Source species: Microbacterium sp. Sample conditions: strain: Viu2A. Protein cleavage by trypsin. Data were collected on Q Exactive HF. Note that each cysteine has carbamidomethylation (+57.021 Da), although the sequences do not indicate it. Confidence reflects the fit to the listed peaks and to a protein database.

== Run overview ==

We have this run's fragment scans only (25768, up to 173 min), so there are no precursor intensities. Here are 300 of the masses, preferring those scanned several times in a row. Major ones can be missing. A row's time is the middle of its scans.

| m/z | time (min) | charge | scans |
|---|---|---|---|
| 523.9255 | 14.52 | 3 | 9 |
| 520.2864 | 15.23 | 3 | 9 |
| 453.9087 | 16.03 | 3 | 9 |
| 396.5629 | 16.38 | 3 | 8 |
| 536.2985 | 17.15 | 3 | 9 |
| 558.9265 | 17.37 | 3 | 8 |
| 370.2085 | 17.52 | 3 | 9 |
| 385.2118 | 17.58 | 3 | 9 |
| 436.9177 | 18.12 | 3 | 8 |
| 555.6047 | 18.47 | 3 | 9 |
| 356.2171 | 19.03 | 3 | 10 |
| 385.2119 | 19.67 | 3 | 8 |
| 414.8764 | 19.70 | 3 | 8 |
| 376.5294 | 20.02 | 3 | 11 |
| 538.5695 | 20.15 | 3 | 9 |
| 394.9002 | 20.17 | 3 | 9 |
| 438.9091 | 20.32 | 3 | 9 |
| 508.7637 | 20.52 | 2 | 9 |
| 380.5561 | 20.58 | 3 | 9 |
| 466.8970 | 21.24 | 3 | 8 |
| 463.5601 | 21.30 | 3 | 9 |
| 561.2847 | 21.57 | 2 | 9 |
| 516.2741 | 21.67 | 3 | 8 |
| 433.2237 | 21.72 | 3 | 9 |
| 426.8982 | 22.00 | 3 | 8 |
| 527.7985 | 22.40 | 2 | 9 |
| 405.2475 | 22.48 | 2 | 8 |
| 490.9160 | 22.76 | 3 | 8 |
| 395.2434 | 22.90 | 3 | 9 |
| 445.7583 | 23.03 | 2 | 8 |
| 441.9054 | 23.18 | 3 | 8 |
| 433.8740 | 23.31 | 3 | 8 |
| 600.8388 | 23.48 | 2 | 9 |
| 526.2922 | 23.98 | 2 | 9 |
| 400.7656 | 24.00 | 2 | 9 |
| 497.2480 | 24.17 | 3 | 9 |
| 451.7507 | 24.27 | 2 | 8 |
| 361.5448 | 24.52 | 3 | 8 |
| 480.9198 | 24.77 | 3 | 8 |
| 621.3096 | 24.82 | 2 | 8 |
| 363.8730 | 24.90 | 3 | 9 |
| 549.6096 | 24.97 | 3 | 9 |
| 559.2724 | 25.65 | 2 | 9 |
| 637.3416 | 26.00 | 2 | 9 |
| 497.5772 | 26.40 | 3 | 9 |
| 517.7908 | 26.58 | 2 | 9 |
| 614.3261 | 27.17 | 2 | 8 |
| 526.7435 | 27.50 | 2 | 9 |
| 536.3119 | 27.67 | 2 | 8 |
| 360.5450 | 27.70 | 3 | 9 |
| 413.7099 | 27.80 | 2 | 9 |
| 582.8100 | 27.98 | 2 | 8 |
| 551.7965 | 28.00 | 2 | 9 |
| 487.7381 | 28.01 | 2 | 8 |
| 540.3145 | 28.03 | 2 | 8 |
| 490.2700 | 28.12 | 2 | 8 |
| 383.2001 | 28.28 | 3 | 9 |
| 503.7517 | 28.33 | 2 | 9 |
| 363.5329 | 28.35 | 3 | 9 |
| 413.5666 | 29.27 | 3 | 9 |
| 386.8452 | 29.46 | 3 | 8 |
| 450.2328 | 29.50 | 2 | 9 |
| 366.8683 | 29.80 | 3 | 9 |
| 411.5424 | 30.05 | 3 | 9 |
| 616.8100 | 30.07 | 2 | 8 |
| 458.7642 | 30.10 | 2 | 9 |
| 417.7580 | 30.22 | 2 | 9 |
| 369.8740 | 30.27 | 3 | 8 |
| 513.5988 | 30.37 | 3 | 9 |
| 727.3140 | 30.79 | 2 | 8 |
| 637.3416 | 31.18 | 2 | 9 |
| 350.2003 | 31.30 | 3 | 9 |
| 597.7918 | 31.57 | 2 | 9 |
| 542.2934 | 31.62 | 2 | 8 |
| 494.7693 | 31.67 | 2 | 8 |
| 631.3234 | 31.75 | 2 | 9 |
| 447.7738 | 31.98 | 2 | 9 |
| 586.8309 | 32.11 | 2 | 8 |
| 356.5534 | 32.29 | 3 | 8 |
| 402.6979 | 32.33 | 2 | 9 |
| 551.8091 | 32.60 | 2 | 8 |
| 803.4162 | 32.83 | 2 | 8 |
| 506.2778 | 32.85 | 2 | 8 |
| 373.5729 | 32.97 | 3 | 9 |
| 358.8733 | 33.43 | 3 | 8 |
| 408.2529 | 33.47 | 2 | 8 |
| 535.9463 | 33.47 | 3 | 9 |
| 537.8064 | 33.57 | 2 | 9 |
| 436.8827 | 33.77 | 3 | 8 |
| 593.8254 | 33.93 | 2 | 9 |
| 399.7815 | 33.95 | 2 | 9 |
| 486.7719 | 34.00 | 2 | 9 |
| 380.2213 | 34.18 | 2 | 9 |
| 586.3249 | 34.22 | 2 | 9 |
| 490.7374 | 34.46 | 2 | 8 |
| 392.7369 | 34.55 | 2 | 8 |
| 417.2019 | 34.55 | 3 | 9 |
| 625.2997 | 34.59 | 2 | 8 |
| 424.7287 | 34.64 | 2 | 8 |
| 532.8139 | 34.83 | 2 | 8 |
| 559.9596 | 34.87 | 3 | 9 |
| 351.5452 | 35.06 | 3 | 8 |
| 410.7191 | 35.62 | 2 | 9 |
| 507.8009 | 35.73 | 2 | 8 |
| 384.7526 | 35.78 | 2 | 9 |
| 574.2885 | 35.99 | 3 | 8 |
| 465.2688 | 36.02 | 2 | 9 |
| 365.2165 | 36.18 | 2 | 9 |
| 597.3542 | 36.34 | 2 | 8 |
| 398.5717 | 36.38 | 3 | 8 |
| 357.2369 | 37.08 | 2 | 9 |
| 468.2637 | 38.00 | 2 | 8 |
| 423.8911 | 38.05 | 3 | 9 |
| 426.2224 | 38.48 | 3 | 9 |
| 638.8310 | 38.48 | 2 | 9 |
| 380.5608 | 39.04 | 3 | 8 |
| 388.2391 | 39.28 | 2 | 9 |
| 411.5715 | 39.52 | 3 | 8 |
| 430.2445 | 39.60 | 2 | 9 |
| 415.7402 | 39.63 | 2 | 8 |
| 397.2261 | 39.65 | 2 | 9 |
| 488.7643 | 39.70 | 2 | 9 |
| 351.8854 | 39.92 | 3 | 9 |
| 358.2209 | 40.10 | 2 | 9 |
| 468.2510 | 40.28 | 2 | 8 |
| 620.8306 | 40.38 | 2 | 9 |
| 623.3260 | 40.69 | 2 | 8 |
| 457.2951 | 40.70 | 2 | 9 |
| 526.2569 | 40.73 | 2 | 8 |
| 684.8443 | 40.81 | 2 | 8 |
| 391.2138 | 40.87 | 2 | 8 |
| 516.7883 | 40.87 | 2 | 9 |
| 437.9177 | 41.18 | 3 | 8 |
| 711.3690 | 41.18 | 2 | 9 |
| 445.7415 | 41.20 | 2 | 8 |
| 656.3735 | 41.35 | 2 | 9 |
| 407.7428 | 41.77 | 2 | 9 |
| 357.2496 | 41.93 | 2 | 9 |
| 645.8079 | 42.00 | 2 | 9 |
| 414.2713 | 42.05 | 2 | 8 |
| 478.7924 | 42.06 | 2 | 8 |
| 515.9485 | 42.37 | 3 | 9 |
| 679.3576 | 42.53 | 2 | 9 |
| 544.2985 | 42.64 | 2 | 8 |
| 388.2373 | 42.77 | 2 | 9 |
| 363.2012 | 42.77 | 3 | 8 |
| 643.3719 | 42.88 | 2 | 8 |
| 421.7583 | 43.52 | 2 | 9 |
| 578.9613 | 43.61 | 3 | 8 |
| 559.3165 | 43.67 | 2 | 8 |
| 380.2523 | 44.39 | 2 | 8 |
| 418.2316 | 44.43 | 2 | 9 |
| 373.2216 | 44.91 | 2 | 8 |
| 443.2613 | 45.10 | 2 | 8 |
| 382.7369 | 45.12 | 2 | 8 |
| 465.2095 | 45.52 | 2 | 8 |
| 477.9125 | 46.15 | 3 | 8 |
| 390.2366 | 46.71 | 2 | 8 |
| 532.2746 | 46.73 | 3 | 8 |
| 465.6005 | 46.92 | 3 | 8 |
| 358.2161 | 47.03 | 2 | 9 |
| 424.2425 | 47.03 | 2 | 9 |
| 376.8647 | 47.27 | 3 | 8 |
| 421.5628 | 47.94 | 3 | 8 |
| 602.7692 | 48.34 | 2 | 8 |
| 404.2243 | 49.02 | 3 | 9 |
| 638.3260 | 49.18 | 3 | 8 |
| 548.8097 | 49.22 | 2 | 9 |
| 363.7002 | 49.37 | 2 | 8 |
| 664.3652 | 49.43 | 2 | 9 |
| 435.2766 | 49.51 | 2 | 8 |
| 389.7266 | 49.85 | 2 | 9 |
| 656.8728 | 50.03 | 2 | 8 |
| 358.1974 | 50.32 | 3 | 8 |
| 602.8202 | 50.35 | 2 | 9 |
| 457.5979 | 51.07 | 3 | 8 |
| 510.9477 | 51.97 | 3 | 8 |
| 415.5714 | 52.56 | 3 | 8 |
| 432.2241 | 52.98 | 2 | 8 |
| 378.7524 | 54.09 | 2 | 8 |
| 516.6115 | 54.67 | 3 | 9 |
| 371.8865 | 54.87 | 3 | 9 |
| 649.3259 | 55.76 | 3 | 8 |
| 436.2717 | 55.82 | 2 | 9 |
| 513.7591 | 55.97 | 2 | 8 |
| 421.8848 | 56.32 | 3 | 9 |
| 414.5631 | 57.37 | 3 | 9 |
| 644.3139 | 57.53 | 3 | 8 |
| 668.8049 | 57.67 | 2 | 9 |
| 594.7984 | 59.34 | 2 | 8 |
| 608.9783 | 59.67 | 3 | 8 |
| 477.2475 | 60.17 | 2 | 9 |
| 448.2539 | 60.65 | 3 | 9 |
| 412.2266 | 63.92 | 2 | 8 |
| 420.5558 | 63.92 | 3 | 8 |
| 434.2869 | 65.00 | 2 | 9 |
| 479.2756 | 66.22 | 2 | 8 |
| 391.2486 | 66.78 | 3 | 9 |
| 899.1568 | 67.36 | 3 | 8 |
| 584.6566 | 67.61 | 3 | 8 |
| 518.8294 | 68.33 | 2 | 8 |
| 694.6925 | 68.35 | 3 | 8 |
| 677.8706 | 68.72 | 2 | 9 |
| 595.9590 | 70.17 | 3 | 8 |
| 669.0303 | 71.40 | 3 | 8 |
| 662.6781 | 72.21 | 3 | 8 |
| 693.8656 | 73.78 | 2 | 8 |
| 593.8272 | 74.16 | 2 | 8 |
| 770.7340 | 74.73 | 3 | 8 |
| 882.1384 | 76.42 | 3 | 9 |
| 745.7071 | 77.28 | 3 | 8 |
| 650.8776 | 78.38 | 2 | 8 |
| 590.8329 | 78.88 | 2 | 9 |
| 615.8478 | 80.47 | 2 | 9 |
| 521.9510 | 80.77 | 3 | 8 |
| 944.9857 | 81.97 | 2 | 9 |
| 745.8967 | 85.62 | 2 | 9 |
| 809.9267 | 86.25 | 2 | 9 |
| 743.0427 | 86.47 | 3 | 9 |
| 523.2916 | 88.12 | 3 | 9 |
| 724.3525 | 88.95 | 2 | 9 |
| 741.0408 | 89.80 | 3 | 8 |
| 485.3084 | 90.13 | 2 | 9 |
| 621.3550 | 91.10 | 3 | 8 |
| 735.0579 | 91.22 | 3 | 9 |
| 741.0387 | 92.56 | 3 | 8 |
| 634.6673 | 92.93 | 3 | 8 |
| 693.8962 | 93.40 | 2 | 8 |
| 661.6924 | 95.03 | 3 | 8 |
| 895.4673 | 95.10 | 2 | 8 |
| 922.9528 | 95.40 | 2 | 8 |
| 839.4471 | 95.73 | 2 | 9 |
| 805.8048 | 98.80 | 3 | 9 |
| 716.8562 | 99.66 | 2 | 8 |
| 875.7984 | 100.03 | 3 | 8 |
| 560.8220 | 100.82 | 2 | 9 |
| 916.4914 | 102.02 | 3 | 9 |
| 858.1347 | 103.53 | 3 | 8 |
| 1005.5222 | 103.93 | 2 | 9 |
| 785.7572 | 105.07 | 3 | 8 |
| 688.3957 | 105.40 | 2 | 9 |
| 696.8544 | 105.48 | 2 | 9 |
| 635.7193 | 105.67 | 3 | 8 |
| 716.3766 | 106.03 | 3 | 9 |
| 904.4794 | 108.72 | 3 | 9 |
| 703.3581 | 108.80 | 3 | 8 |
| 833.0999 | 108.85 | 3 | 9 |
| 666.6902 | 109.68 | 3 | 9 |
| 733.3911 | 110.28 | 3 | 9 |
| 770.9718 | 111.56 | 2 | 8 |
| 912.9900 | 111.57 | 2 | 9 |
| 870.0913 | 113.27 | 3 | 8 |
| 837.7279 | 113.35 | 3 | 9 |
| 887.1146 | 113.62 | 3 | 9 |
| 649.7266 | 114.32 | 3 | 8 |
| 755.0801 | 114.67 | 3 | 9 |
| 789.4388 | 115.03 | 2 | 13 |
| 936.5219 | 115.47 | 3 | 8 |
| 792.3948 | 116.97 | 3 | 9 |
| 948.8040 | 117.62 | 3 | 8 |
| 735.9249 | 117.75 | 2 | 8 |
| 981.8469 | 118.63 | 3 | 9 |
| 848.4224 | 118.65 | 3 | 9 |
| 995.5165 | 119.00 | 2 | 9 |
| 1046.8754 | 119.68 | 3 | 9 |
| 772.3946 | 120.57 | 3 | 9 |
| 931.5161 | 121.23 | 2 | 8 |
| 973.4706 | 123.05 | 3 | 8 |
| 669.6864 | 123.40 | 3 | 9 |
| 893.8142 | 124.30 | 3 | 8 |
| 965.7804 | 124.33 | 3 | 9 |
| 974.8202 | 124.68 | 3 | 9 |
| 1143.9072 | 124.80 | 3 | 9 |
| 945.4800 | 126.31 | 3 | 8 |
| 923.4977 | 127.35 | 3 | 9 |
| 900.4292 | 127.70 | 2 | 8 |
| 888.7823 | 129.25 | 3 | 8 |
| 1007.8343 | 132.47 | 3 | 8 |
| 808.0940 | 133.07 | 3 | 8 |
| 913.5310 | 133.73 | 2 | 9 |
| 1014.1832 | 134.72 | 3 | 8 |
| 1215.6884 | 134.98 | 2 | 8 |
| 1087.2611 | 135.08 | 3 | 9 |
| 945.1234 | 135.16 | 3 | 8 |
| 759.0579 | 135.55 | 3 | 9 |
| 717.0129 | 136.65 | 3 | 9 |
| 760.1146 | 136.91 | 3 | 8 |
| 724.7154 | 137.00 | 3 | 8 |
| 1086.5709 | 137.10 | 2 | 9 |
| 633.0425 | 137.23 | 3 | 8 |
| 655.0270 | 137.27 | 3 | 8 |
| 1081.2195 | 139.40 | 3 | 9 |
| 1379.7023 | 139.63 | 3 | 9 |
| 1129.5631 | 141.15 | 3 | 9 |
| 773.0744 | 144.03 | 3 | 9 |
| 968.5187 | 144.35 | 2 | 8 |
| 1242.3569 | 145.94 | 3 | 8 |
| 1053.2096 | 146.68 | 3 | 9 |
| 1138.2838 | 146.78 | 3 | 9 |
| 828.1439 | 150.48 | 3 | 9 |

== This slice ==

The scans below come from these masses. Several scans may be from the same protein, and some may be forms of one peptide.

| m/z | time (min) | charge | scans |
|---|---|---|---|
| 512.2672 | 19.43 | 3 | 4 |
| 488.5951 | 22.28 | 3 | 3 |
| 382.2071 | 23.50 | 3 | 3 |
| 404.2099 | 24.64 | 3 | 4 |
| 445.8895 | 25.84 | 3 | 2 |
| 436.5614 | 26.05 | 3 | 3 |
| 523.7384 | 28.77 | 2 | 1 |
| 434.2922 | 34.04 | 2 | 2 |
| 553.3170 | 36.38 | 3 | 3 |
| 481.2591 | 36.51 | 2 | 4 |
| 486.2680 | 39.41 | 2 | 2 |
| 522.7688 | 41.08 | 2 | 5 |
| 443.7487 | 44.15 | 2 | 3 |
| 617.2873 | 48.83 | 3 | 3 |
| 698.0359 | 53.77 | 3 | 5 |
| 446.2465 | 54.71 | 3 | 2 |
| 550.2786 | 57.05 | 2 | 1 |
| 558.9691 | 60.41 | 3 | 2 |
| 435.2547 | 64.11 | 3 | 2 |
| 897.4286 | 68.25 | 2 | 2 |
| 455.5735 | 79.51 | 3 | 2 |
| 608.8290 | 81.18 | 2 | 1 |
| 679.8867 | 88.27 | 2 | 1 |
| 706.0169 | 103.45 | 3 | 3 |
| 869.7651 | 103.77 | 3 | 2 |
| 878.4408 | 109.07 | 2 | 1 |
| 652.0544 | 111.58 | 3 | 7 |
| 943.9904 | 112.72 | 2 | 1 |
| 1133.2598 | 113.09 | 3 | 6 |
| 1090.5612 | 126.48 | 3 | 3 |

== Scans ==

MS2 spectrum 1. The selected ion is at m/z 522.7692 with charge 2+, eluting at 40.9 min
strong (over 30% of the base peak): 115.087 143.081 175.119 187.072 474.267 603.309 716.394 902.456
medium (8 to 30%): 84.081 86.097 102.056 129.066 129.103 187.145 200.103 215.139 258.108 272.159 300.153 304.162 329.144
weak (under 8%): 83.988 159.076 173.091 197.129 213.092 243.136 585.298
Match: AAGEIEGLER
ID confidence: very high, 99%
Protein: tRNA-2-methylthio-N(6)-dimethylallyladenosine synthase (miaB, A0AAD3X4Y9, Microbacterium maritypicum)
Fragment ions: 603.309 is y5, 902.456 is y8, 716.394 is y6, 115.087 is a2, 474.267 is y4, 143.081 is b2, 187.072 is int. GE, 175.119 is y1, 86.097 is immonium L/I, 329.144 is b4, 200.103 is b3, 102.056 is immonium E, 304.162 is y2, 258.108 is int. AGE, 129.066 is int. AG, 300.153 is int. GEI, 215.139 is int. EI-28, 585.298 is y5-18, 159.076 is int. GE-28, 243.136 is int. EI

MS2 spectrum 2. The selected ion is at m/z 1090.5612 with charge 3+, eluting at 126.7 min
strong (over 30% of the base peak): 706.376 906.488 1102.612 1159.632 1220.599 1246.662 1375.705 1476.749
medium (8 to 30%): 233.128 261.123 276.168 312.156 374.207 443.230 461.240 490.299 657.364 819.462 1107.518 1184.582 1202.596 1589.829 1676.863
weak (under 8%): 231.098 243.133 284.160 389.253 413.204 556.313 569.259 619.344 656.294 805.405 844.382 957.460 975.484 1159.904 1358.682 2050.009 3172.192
Match: ELSSSTSTSINLPYLSLTESGPVSLSETITR
ID confidence: very high, 99%
Protein: Molecular chaperone DnaK (dnaK, A0ACD4B5A9, Microbacterium maritypicum)
Fragment ions: 1159.632 is y11, 1102.612 is y10, 1246.662 is y12, 906.488 is y8, 1476.749 is y14, 1220.599 is b12, 1375.705 is y13, 706.376 is y6, 261.123 is int. PY, 819.462 is y7, 233.128 is int. PY-28, 1676.863 is y16, 1202.596 is b12-18, 374.207 is int. LPY, 490.299 is y4, 1589.829 is y15, 276.168 is y2, 1107.518 is b11, 461.240 is int. PYLS, 312.156 is b3-18, 619.344 is y5, 284.160 is int. PVS, 389.253 is y3, 1358.682 is y13-17, 243.133 is b2, 231.098 is int. TE

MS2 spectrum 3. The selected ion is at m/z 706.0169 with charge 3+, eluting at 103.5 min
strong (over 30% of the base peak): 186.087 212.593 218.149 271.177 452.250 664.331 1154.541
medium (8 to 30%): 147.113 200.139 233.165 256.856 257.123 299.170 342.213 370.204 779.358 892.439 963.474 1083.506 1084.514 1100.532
Match: AGGIAAFIDAEHALDPDYAAK
ID confidence: very high, 99%
Protein: Protein RecA (recA, A0A4Y4BCG1, Microbacterium maritypicum)
Fragment ions: 664.331 is y6, 271.177 is y3-18, 186.087 is b3, 452.250 is y4, 218.149 is y2, 1100.532 is y10, 342.213 is a5, 963.474 is y9, 299.170 is b4, 200.139 is y2-18, 147.113 is y1, 779.358 is y7, 892.439 is y8, 1084.514 is y10-17 isotope, 1083.506 is y10-17, 370.204 is b5

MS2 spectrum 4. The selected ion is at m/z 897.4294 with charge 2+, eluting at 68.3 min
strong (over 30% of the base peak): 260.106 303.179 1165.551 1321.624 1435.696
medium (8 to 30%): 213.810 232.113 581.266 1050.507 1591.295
Match: VCVNGVDQEIVYDGAR
ID confidence: high, 90%
Protein: Aminopeptidase N (pepN, A0AAD3X676, Microbacterium maritypicum)
Fragment ions: 1165.551 is y10, 260.106 is b2, 303.179 is y3, 1321.624 is y12, 1435.696 is y13, 1050.507 is y9, 232.113 is a2, 581.266 is y5

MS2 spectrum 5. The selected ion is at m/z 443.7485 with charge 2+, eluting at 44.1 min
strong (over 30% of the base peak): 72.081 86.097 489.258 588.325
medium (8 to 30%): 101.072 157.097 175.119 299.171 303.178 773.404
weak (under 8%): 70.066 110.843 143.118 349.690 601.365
Match: IGQVWGAR
ID confidence: very high, 99%
Protein: Aminopeptidase N (pepN, A0AAD3X676, Microbacterium maritypicum)
Fragment ions: 86.097 is immonium L/I, 489.258 is y4, 72.081 is immonium V, 588.325 is y5, 101.072 is immonium Q, 773.404 is y7, 299.171 is b3, 303.178 is y3, 175.119 is y1, 143.118 is a2

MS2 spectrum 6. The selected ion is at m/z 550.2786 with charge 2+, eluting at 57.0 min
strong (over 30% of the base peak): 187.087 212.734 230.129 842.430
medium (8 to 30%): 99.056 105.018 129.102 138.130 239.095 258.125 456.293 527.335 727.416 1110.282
Match: AWDAEAPAIR
ID confidence: high, 90%
Protein: DUF1684 domain-containing protein (PWF71_17405, A0AAJ5VB95, Microbacterium maritypicum)
Fragment ions: 842.430 is y8, 230.129 is a2, 456.293 is y4, 258.125 is b2, 527.335 is y5, 727.416 is y7

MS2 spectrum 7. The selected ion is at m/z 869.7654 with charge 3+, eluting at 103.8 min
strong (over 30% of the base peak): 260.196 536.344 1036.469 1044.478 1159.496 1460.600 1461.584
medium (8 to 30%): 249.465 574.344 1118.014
Match: STAGDNRLGGDDWDQRLVDYLIK
ID confidence: high, 90%
Protein: Molecular chaperone DnaK (dnaK, A0ACD4B5A9, Microbacterium maritypicum)
Fragment ions: 260.196 is y2, 1460.600 is b14, 1159.496 is b12, 536.344 is y4, 1036.469 is b19^2+, 1044.478 is b11, 1118.014 is b20^2+, 574.344 is y9^2+

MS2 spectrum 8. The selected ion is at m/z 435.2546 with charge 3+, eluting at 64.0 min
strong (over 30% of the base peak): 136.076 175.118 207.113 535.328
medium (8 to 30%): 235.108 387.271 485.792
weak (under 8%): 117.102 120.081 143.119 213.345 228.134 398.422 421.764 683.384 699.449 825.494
Match: AYVQAIRDIVR
ID confidence: very high, 99%
Protein: Aspartyl/glutamyl-tRNA(Asn/Gln) amidotransferase subunit B (gatB, A0A4Y4B2E5, Microbacterium maritypicum)
Fragment ions: 136.076 is immonium Y, 207.113 is a2, 535.328 is y9^2+, 175.118 is y1, 235.108 is b2, 485.792 is y8^2+, 387.271 is y3, 228.134 is int. VQ, 825.494 is y7-17, 421.764 is y7^2+

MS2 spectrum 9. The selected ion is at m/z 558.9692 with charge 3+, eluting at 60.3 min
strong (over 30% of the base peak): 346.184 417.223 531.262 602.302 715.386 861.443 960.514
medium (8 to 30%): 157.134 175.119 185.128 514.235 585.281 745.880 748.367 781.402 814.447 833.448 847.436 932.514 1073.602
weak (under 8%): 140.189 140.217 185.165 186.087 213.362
Match: LAEDRYLVIANAGNR
ID confidence: very high, 99%
Protein: Aminomethyltransferase (gcvT, A0A4Y4B4X4, Microbacterium maritypicum)
Fragment ions: 960.514 is b8, 602.302 is y6, 531.262 is y5, 715.386 is y7, 861.443 is b7, 417.223 is y4, 346.184 is y3, 157.134 is a2, 185.128 is b2, 932.514 is a8, 748.367 is b6, 175.119 is y1, 585.281 is y6-17, 781.402 is y14^2+, 814.447 is y8, 514.235 is y5-17, 745.880 is y13^2+, 833.448 is a7, 1073.602 is b9, 186.087 is int. AN

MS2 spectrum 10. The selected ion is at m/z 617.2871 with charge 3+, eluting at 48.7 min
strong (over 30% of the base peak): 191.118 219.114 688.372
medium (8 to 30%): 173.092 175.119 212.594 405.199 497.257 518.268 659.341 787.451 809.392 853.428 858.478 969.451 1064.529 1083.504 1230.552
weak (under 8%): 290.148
Match: AFATASAFDDGHQEQVR
ID confidence: high, 90%
Protein: Aminopeptidase N (pepN, A0AAD3X676, Microbacterium maritypicum)
Fragment ions: 191.118 is a2, 219.114 is b2, 853.428 is y7, 175.119 is y1, 173.092 is int. AT, 1230.552 is y10, 659.341 is y5, 290.148 is b3
Probable co-eluting peptide: ADITRHDIAAVGITNQR (3+), giving 518.268 is y4, 688.372 is y6, 809.392 is b7, 858.478 is y8

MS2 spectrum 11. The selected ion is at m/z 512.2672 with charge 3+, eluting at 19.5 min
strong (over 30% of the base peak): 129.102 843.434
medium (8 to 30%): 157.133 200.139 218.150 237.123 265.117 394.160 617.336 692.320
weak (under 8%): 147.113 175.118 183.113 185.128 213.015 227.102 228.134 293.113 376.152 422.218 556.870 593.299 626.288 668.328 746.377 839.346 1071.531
Match: AKTYEVPEAGRDAK
ID confidence: very high, 99%
Protein: DNA gyrase subunit A (gyrA, A0A4Y4B5T4, Microbacterium maritypicum)
Fragment ions: 129.102 is y1-18, 843.434 is y8, 200.139 is b2, 394.160 is int. TYE, 218.150 is y2, 617.336 is y6, 147.113 is y1, 422.218 is y8^2+, 626.288 is int. PEAGRD, 746.377 is y7, 183.113 is b2-17, 1071.531 is y10, 376.152 is int. TYE-18, 668.328 is y12^2+

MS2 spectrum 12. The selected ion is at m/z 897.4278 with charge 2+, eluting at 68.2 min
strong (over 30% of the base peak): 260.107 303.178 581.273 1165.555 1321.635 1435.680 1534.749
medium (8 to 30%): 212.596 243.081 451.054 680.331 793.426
Same precursor as scan 4 and at about the same time. The peaks in common include scan 4's b2, y3, y5, y10, y12 and y13.
Match: VCVNGVDQEIVYDGAR
ID confidence: very high, 99%
Protein: Aminopeptidase N (pepN, A0AAD3X676, Microbacterium maritypicum)
Fragment ions: 1165.555 is y10, 303.178 is y3, 1435.680 is y13, 260.107 is b2, 1321.635 is y12, 1534.749 is y14, 581.273 is y5, 680.331 is y6, 793.426 is y7

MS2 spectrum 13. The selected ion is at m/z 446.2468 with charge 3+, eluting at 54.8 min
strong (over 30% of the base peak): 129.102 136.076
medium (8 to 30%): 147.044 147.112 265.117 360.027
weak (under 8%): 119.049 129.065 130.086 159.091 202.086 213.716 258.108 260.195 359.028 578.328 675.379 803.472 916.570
Match: YEQIKTQWLK
ID confidence: very high, 99%
Protein: Protoporphyrinogen oxidase (F6W70_01310, A0AAD3ZYL8, Microbacterium maritypicum)
Fragment ions: 136.076 is immonium Y, 129.102 is y1-18, 265.117 is a2, 147.112 is y1, 130.086 is y1-17, 675.379 is y5, 159.091 is immonium W, 578.328 is y9-18^2+, 916.570 is y7, 803.472 is y6, 260.195 is y2, 258.108 is int. EQ

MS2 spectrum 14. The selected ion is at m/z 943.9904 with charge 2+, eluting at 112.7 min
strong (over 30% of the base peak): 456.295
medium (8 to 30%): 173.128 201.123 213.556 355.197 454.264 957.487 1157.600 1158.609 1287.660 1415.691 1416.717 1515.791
Match: SLATVEESLSAIDDPLAR
ID confidence: high, 90%
Protein: Aminopeptidase N (pepN, A0AAD3X676, Microbacterium maritypicum)
Fragment ions: 456.295 is y4, 1158.609 is y11 isotope, 957.487 is y9, 355.197 is b4-18, 1157.600 is y11, 1415.691 is y13, 454.264 is b5-18, 173.128 is a2, 201.123 is b2

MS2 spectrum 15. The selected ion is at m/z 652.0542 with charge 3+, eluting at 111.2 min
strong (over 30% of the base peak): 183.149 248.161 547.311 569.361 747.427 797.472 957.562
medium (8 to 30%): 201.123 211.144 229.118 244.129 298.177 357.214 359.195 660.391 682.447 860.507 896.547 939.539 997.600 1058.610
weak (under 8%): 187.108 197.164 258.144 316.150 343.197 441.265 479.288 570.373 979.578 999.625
Match: KDVLLIDVTPLSLGIETK
ID confidence: very high, 99%
Protein: Molecular chaperone DnaK (dnaK, A0ACD4B5A9, Microbacterium maritypicum)
Fragment ions: 957.562 is y9, 797.472 is b7, 747.427 is y7, 183.149 is int. PL-28, 547.311 is y5, 569.361 is b5, 248.161 is y2, 896.547 is b8, 860.507 is y8, 298.177 is int. VTP, 997.600 is b9, 244.129 is b2, 682.447 is b6, 211.144 is int. PL, 229.118 is int. ID, 201.123 is int. VT, 660.391 is y6, 939.539 is y9-18, 1058.610 is y10, 359.195 is y3-18, 979.578 is b9-18, 316.150 is int. DVT, 343.197 is b3, 479.288 is y9^2+, 258.144 is int. SLG

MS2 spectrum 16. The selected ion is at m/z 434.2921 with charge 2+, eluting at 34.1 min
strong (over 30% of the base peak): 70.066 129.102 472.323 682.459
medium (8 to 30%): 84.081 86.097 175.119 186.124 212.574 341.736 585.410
Match: GKPLLLAR
ID confidence: very high, 99%
Protein: Aminomethyltransferase (gcvT, A0A4Y4B4X4, Microbacterium maritypicum)
Fragment ions: 682.459 is y6, 70.066 is immonium P, 472.323 is y4, 186.124 is b2, 86.097 is immonium L/I, 341.736 is y6^2+, 175.119 is y1, 84.081 is immonium K-17, 585.410 is y5

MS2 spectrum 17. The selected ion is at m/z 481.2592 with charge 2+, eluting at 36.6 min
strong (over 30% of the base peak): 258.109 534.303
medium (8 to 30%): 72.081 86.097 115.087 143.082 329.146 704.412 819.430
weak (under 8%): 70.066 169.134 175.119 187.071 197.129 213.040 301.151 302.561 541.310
Match: AADAVPVYR
ID confidence: very high, 99%
Protein: Uncharacterized protein (NMQ05_14275, A0ACD4B3S5, Microbacterium maritypicum)
Fragment ions: 534.303 is y4, 258.109 is b3, 115.087 is a2, 143.082 is b2, 819.430 is y7, 329.146 is b4, 704.412 is y6, 72.081 is immonium V, 175.119 is y1, 197.129 is int. VP, 187.071 is int. AD, 301.151 is a4, 169.134 is int. VP-28, 70.066 is immonium P

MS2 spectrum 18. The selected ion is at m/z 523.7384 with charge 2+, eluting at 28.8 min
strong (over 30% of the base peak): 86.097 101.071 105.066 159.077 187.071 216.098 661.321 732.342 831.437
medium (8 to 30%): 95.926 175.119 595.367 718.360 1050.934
Match: DAQADLEER
ID confidence: high, 90%
Protein: Uncharacterized protein (NMQ05_14275, A0ACD4B3S5, Microbacterium maritypicum)
Fragment ions: 159.077 is a2, 187.071 is b2, 732.342 is y6, 101.071 is immonium Q, 661.321 is y5, 86.097 is immonium L/I, 175.119 is y1

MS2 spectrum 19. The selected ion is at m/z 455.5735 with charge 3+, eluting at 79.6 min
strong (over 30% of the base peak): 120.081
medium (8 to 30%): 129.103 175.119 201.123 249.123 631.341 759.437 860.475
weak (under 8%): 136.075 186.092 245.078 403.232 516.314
Match: FEDLTKDLLDR
ID confidence: very high, 99%
Protein: Molecular chaperone DnaK (dnaK, A0ACD4B5A9, Microbacterium maritypicum)
Fragment ions: 120.081 is immonium F, 249.123 is a2, 631.341 is y5, 175.119 is y1, 860.475 is y7, 759.437 is y6, 403.232 is y3, 516.314 is y4, 245.078 is int. ED

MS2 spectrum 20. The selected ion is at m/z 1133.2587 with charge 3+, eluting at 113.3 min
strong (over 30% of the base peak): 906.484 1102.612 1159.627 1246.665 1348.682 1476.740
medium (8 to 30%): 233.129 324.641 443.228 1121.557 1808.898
Against scan 2, the neutral mass is about 128.09 Da heavier. Recurring here: that scan's y8, y10, y11, y12 and y14. Moved by the same mass: scan 2's b12 to 1348.682 (b13 here).
Match: KELSSSTSTSINLPYLSLTESGPVSLSETITR
ID confidence: high, 90%
Protein: Molecular chaperone DnaK (dnaK, A0ACD4B5A9, Microbacterium maritypicum)
Fragment ions: 1159.627 is y11, 1246.665 is y12, 1348.682 is b13, 906.484 is y8, 1102.612 is y10, 1476.740 is y14, 1808.898 is b17, 1121.557 is b11

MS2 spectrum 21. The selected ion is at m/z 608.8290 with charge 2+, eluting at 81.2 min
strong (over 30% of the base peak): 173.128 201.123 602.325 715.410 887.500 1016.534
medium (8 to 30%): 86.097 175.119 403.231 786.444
Match: SLETALAQIDR
ID confidence: very high, 99%
Protein: Protein RecA (recA, A0A4Y4BCG1, Microbacterium maritypicum)
Fragment ions: 173.128 is a2, 602.325 is y5, 201.123 is b2, 715.410 is y6, 1016.534 is y9, 887.500 is y8, 786.444 is y7, 86.097 is immonium L/I, 175.119 is y1, 403.231 is y3

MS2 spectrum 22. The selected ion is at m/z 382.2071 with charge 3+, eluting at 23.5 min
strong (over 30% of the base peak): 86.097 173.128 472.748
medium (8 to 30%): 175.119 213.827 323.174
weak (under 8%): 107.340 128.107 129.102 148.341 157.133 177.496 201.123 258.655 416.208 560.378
Match: SILADEGRQR
ID confidence: very high, 99%
Protein: DNA gyrase subunit A (gyrA, A0A4Y4B5T4, Microbacterium maritypicum)
Fragment ions: 173.128 is a2, 86.097 is immonium L/I, 472.748 is y8^2+, 323.174 is y5^2+, 175.119 is y1, 416.208 is y7^2+, 201.123 is b2, 258.655 is y4^2+

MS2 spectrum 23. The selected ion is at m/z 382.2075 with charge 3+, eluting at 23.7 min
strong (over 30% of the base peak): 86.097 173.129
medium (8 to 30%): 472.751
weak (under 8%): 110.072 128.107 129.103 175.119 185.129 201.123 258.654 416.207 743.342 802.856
The same precursor as scan 22 and at about the same time. Shared peaks include that scan's b2, y1, y4^2+, y7^2+ and y8^2+.
Match: SILADEGRQR
ID confidence: high, 90%
Protein: DNA gyrase subunit A (gyrA, A0A4Y4B5T4, Microbacterium maritypicum)
Fragment ions: 173.129 is a2, 86.097 is immonium L/I, 472.751 is y8^2+, 201.123 is b2, 175.119 is y1, 416.207 is y7^2+, 185.129 is int. LA, 743.342 is y6-17, 258.654 is y4^2+

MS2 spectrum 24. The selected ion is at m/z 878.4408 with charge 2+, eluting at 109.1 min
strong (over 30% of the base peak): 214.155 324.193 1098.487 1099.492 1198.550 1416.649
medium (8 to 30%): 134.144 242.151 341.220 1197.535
Match: QLVAFVGDEAFFEGAR
ID confidence: high, 90%
Protein: Aminopeptidase N (pepN, A0AAD3X676, Microbacterium maritypicum)
Fragment ions: 214.155 is a2, 1098.487 is y10, 324.193 is b3-17, 1197.535 is y11, 341.220 is b3, 242.151 is b2

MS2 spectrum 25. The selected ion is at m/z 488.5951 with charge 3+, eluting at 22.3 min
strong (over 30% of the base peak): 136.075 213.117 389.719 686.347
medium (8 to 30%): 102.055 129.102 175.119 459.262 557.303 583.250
Match: RTAVEEYRVQGR
ID confidence: high, 90%
Protein: DNA gyrase subunit A (gyrA, A0A4Y4B5T4, Microbacterium maritypicum)
Fragment ions: 389.719 is y6^2+, 686.347 is b6, 136.075 is immonium Y, 175.119 is y1, 459.262 is y4, 557.303 is b5, 102.055 is immonium E

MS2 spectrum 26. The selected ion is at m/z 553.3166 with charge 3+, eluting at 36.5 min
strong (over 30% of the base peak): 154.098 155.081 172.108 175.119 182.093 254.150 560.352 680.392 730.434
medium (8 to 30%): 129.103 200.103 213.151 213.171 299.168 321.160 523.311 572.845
Match: QAVTNVDRTIASVKR
ID confidence: high, 90%
Protein: Molecular chaperone DnaK (dnaK, A0ACD4B5A9, Microbacterium maritypicum)
Fragment ions: 182.093 is b2-18, 175.119 is y1, 560.352 is y5, 680.392 is y12^2+, 172.108 is a2, 200.103 is b2, 572.845 is y10^2+, 523.311 is y9^2+

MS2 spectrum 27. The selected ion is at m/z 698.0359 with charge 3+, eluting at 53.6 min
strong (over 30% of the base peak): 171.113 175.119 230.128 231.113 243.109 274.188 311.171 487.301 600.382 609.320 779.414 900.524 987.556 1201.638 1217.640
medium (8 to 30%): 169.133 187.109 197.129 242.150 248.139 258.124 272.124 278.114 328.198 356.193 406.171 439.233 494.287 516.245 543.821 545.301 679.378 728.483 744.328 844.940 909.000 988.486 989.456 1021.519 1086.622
Match: QFKETTGVDVSGDKIALQR
ID confidence: high, 90%
Protein: Molecular chaperone DnaK (dnaK, A0ACD4B5A9, Microbacterium maritypicum)
Fragment ions: 987.556 is y9, 487.301 is y4, 600.382 is y5, 900.524 is y8, 1201.638 is y11, 175.119 is y1, 258.124 is b2-18, 1086.622 is y10, 728.483 is y6, 248.139 is a2, 516.245 is b4-17, 988.486 is b9-18, 909.000 is y17^2+, 844.940 is y16^2+, 543.821 is y10^2+, 272.124 is int. GVD, 989.456 is b9-17, 679.378 is y13^2+, 187.109 is int. VS, 494.287 is y9^2+
Probable co-eluting peptide: IGANYNQLPVNQPHAAEVR (3+), giving 171.113 is b2, 242.150 is b3, 274.188 is y2, 356.193 is b4, 545.301 is y5, 779.414 is y7, 1021.519 is y9, 1217.640 is y11

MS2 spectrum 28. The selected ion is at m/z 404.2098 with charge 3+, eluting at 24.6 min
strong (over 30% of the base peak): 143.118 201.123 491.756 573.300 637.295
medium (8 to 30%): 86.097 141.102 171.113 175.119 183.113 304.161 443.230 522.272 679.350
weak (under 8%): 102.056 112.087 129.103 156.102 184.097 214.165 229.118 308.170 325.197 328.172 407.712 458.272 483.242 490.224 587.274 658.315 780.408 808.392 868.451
Match: DLPARAPGEER
ID confidence: very high, 99%
Protein: Aminomethyltransferase (gcvT, A0A4Y4B4X4, Microbacterium maritypicum)
Fragment ions: 201.123 is a2, 491.756 is y9^2+, 304.161 is y2, 175.119 is y1, 443.230 is y8^2+, 86.097 is immonium L/I, 587.274 is y5, 325.197 is int. PAR, 229.118 is b2, 658.315 is y6, 483.242 is y9-17^2+, 112.087 is immonium R-17, 490.224 is y4, 328.172 is y9^3+, 407.712 is y7^2+, 102.056 is immonium E

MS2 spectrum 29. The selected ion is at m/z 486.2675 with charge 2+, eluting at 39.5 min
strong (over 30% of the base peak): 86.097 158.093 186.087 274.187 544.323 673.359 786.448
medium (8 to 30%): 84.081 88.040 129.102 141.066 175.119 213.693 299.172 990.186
Match: NALEAQIGR
ID confidence: very high, 99%
Protein: Rhodanese-related sulfurtransferase (NMQ05_14035, A0ACD4B3K4, Microbacterium maritypicum)
Fragment ions: 86.097 is immonium L/I, 673.359 is y6, 158.093 is a2, 786.448 is y7, 544.323 is y5, 186.087 is b2, 175.119 is y1, 299.172 is b3

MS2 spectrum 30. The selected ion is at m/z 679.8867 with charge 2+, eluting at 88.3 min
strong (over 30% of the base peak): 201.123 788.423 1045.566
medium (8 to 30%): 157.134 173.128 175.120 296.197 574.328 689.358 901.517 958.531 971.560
Match: ISLSGLVDSNVVR
ID confidence: very high, 99%
Protein: Aminopeptidase N (pepN, A0AAD3X676, Microbacterium maritypicum)
Fragment ions: 1045.566 is y10, 788.423 is y7, 201.123 is b2, 689.358 is y6, 958.531 is y9, 574.328 is y5, 173.128 is a2, 296.197 is b3-18, 175.120 is y1, 901.517 is y8

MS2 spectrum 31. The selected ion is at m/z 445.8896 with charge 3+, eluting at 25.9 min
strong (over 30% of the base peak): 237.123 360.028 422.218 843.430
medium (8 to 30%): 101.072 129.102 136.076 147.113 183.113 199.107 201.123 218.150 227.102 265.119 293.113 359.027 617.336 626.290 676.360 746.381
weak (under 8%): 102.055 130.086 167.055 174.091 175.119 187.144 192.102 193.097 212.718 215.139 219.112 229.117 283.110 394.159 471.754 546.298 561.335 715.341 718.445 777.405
Compared with scan 11, the neutral mass is about 199.13 Da lighter. Recurring here: that scan's y1, y2, y6, y7, y8 and y8^2+.
Match: TYEVPEAGRDAK
ID confidence: very high, 99%
Protein: DNA gyrase subunit A (gyrA, A0A4Y4B5T4, Microbacterium maritypicum)
Fragment ions: 237.123 is a2, 843.430 is y8, 422.218 is y8^2+, 136.076 is immonium Y, 201.123 is y2-17, 218.150 is y2, 265.119 is b2, 617.336 is y6, 293.113 is int. YE, 746.381 is y7, 129.102 is y1-18, 626.290 is int. PEAGRD, 227.102 is int. PE, 199.107 is int. PE-28, 147.113 is y1, 130.086 is y1-17, 394.159 is b3, 229.117 is int. EV, 471.754 is y9^2+, 546.298 is y5, 102.055 is immonium E

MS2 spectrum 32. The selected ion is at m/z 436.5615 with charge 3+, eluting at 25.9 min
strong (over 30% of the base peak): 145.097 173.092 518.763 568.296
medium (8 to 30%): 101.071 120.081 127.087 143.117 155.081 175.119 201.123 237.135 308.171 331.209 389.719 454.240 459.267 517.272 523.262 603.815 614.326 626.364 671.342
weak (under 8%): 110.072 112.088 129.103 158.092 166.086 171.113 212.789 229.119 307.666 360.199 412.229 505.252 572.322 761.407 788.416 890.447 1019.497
Relative to scan 25, this peptide measures about 156.10 Da lighter. The peaks in common include that scan's y1, y4 and y6^2+.
Match: TAVEEYRVQGR
ID confidence: very high, 99%
Protein: DNA gyrase subunit A (gyrA, A0A4Y4B5T4, Microbacterium maritypicum)
Fragment ions: 145.097 is a2, 568.296 is y9^2+, 173.092 is b2, 518.763 is y8^2+, 603.815 is y10^2+, 389.719 is y6^2+, 101.071 is immonium Q, 175.119 is y1, 454.240 is y7^2+, 143.117 is int. AV-28, 201.123 is int. VE-28, 459.267 is y4, 155.081 is b2-18, 229.119 is int. VE, 1019.497 is y8-17, 890.447 is y7-17, 360.199 is y3, 158.092 is y1-17, 112.088 is immonium R-17, 171.113 is int. AV, 761.407 is y6-17
Probable co-eluting peptide: VHASQLGPGEGVR (3+), giving 237.135 is b2, 308.171 is b3, 331.209 is y3, 517.272 is y5, 523.262 is b5, 614.326 is y6, 671.342 is y7

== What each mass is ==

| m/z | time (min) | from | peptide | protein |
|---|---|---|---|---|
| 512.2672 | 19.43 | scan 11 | AKTYEVPEAGRDAK | gyrA |
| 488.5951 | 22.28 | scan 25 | RTAVEEYRVQGR | gyrA |
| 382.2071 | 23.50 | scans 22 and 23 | SILADEGRQR | gyrA |
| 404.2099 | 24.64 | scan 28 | DLPARAPGEER | gcvT |
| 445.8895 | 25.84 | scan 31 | TYEVPEAGRDAK | gyrA |
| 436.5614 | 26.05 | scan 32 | TAVEEYRVQGR | gyrA |
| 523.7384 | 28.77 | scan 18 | DAQADLEER | Uncharacterized protein (A0ACD4B3S5) |
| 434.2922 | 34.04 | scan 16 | GKPLLLAR | gcvT |
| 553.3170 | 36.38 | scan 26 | QAVTNVDRTIASVKR | dnaK |
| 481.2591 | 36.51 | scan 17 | AADAVPVYR | Uncharacterized protein (A0ACD4B3S5) |
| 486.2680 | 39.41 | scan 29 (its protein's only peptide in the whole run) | NALEAQIGR | Rhodanese-related sulfurtransferase (A0ACD4B3K4) (rests on one peptide) |
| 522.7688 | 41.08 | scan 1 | AAGEIEGLER | miaB |
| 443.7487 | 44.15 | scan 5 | IGQVWGAR | pepN |
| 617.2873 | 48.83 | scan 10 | AFATASAFDDGHQEQVR | pepN |
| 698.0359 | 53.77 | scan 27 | QFKETTGVDVSGDKIALQR | dnaK |
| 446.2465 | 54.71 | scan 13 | YEQIKTQWLK | Protoporphyrinogen oxidase (A0AAD3ZYL8) |
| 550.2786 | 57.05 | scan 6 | AWDAEAPAIR | DUF1684 domain-containing protein (A0AAJ5VB95) |
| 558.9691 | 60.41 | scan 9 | LAEDRYLVIANAGNR | gcvT |
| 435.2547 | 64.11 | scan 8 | AYVQAIRDIVR | gatB |
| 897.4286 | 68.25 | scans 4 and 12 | VCVNGVDQEIVYDGAR | pepN |
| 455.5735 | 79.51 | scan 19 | FEDLTKDLLDR | dnaK |
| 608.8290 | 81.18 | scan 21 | SLETALAQIDR | recA |
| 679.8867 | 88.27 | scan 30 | ISLSGLVDSNVVR | pepN |
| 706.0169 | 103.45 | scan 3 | AGGIAAFIDAEHALDPDYAAK | recA |
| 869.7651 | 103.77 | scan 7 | STAGDNRLGGDDWDQRLVDYLIK | dnaK |
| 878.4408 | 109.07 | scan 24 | QLVAFVGDEAFFEGAR | pepN |
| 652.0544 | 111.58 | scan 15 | KDVLLIDVTPLSLGIETK | dnaK |
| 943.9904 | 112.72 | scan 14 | SLATVEESLSAIDDPLAR | pepN |
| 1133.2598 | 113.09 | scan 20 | KELSSSTSTSINLPYLSLTESGPVSLSETITR | dnaK |
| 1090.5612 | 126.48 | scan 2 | ELSSSTSTSINLPYLSLTESGPVSLSETITR | dnaK |

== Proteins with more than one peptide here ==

- Scans 2, 7, 15, 19, 20, 26 and 27: 7 peptides of Molecular chaperone DnaK (dnaK, A0ACD4B5A9, Microbacterium maritypicum). These scans cover residues 57-71, 196-237, 247-278, 281-291 and 363-380 of its 621 residues.
- Scans 3 and 21: 2 peptides of Protein RecA (recA, A0A4Y4BCG1, Microbacterium maritypicum). These scans cover residues 10-20 and 87-107 of its 348 residues.
- Scans 4, 5, 10, 12, 14, 24 and 30: 6 peptides of Aminopeptidase N (pepN, A0AAD3X676, Microbacterium maritypicum). These scans cover residues 67-95, 394-409, 532-549, 638-654 and 764-771 of its 829 residues.
- Scans 9, 16 and 28: 3 peptides of Aminomethyltransferase (gcvT, A0A4Y4B4X4, Microbacterium maritypicum). These scans cover residues 105-119, 140-150 and 212-219 of its 400 residues.
- Scans 11, 22, 23, 25, 31 and 32: 5 peptides of DNA gyrase subunit A (gyrA, A0A4Y4B5T4, Microbacterium maritypicum). These scans cover residues 467-476, 580-593 and 736-747 of its 851 residues.
- Scans 17 and 18: 2 peptides of Uncharacterized protein (NMQ05_14275, A0ACD4B3S5, Microbacterium maritypicum). These scans cover residues 468-476 and 882-890 of its 932 residues.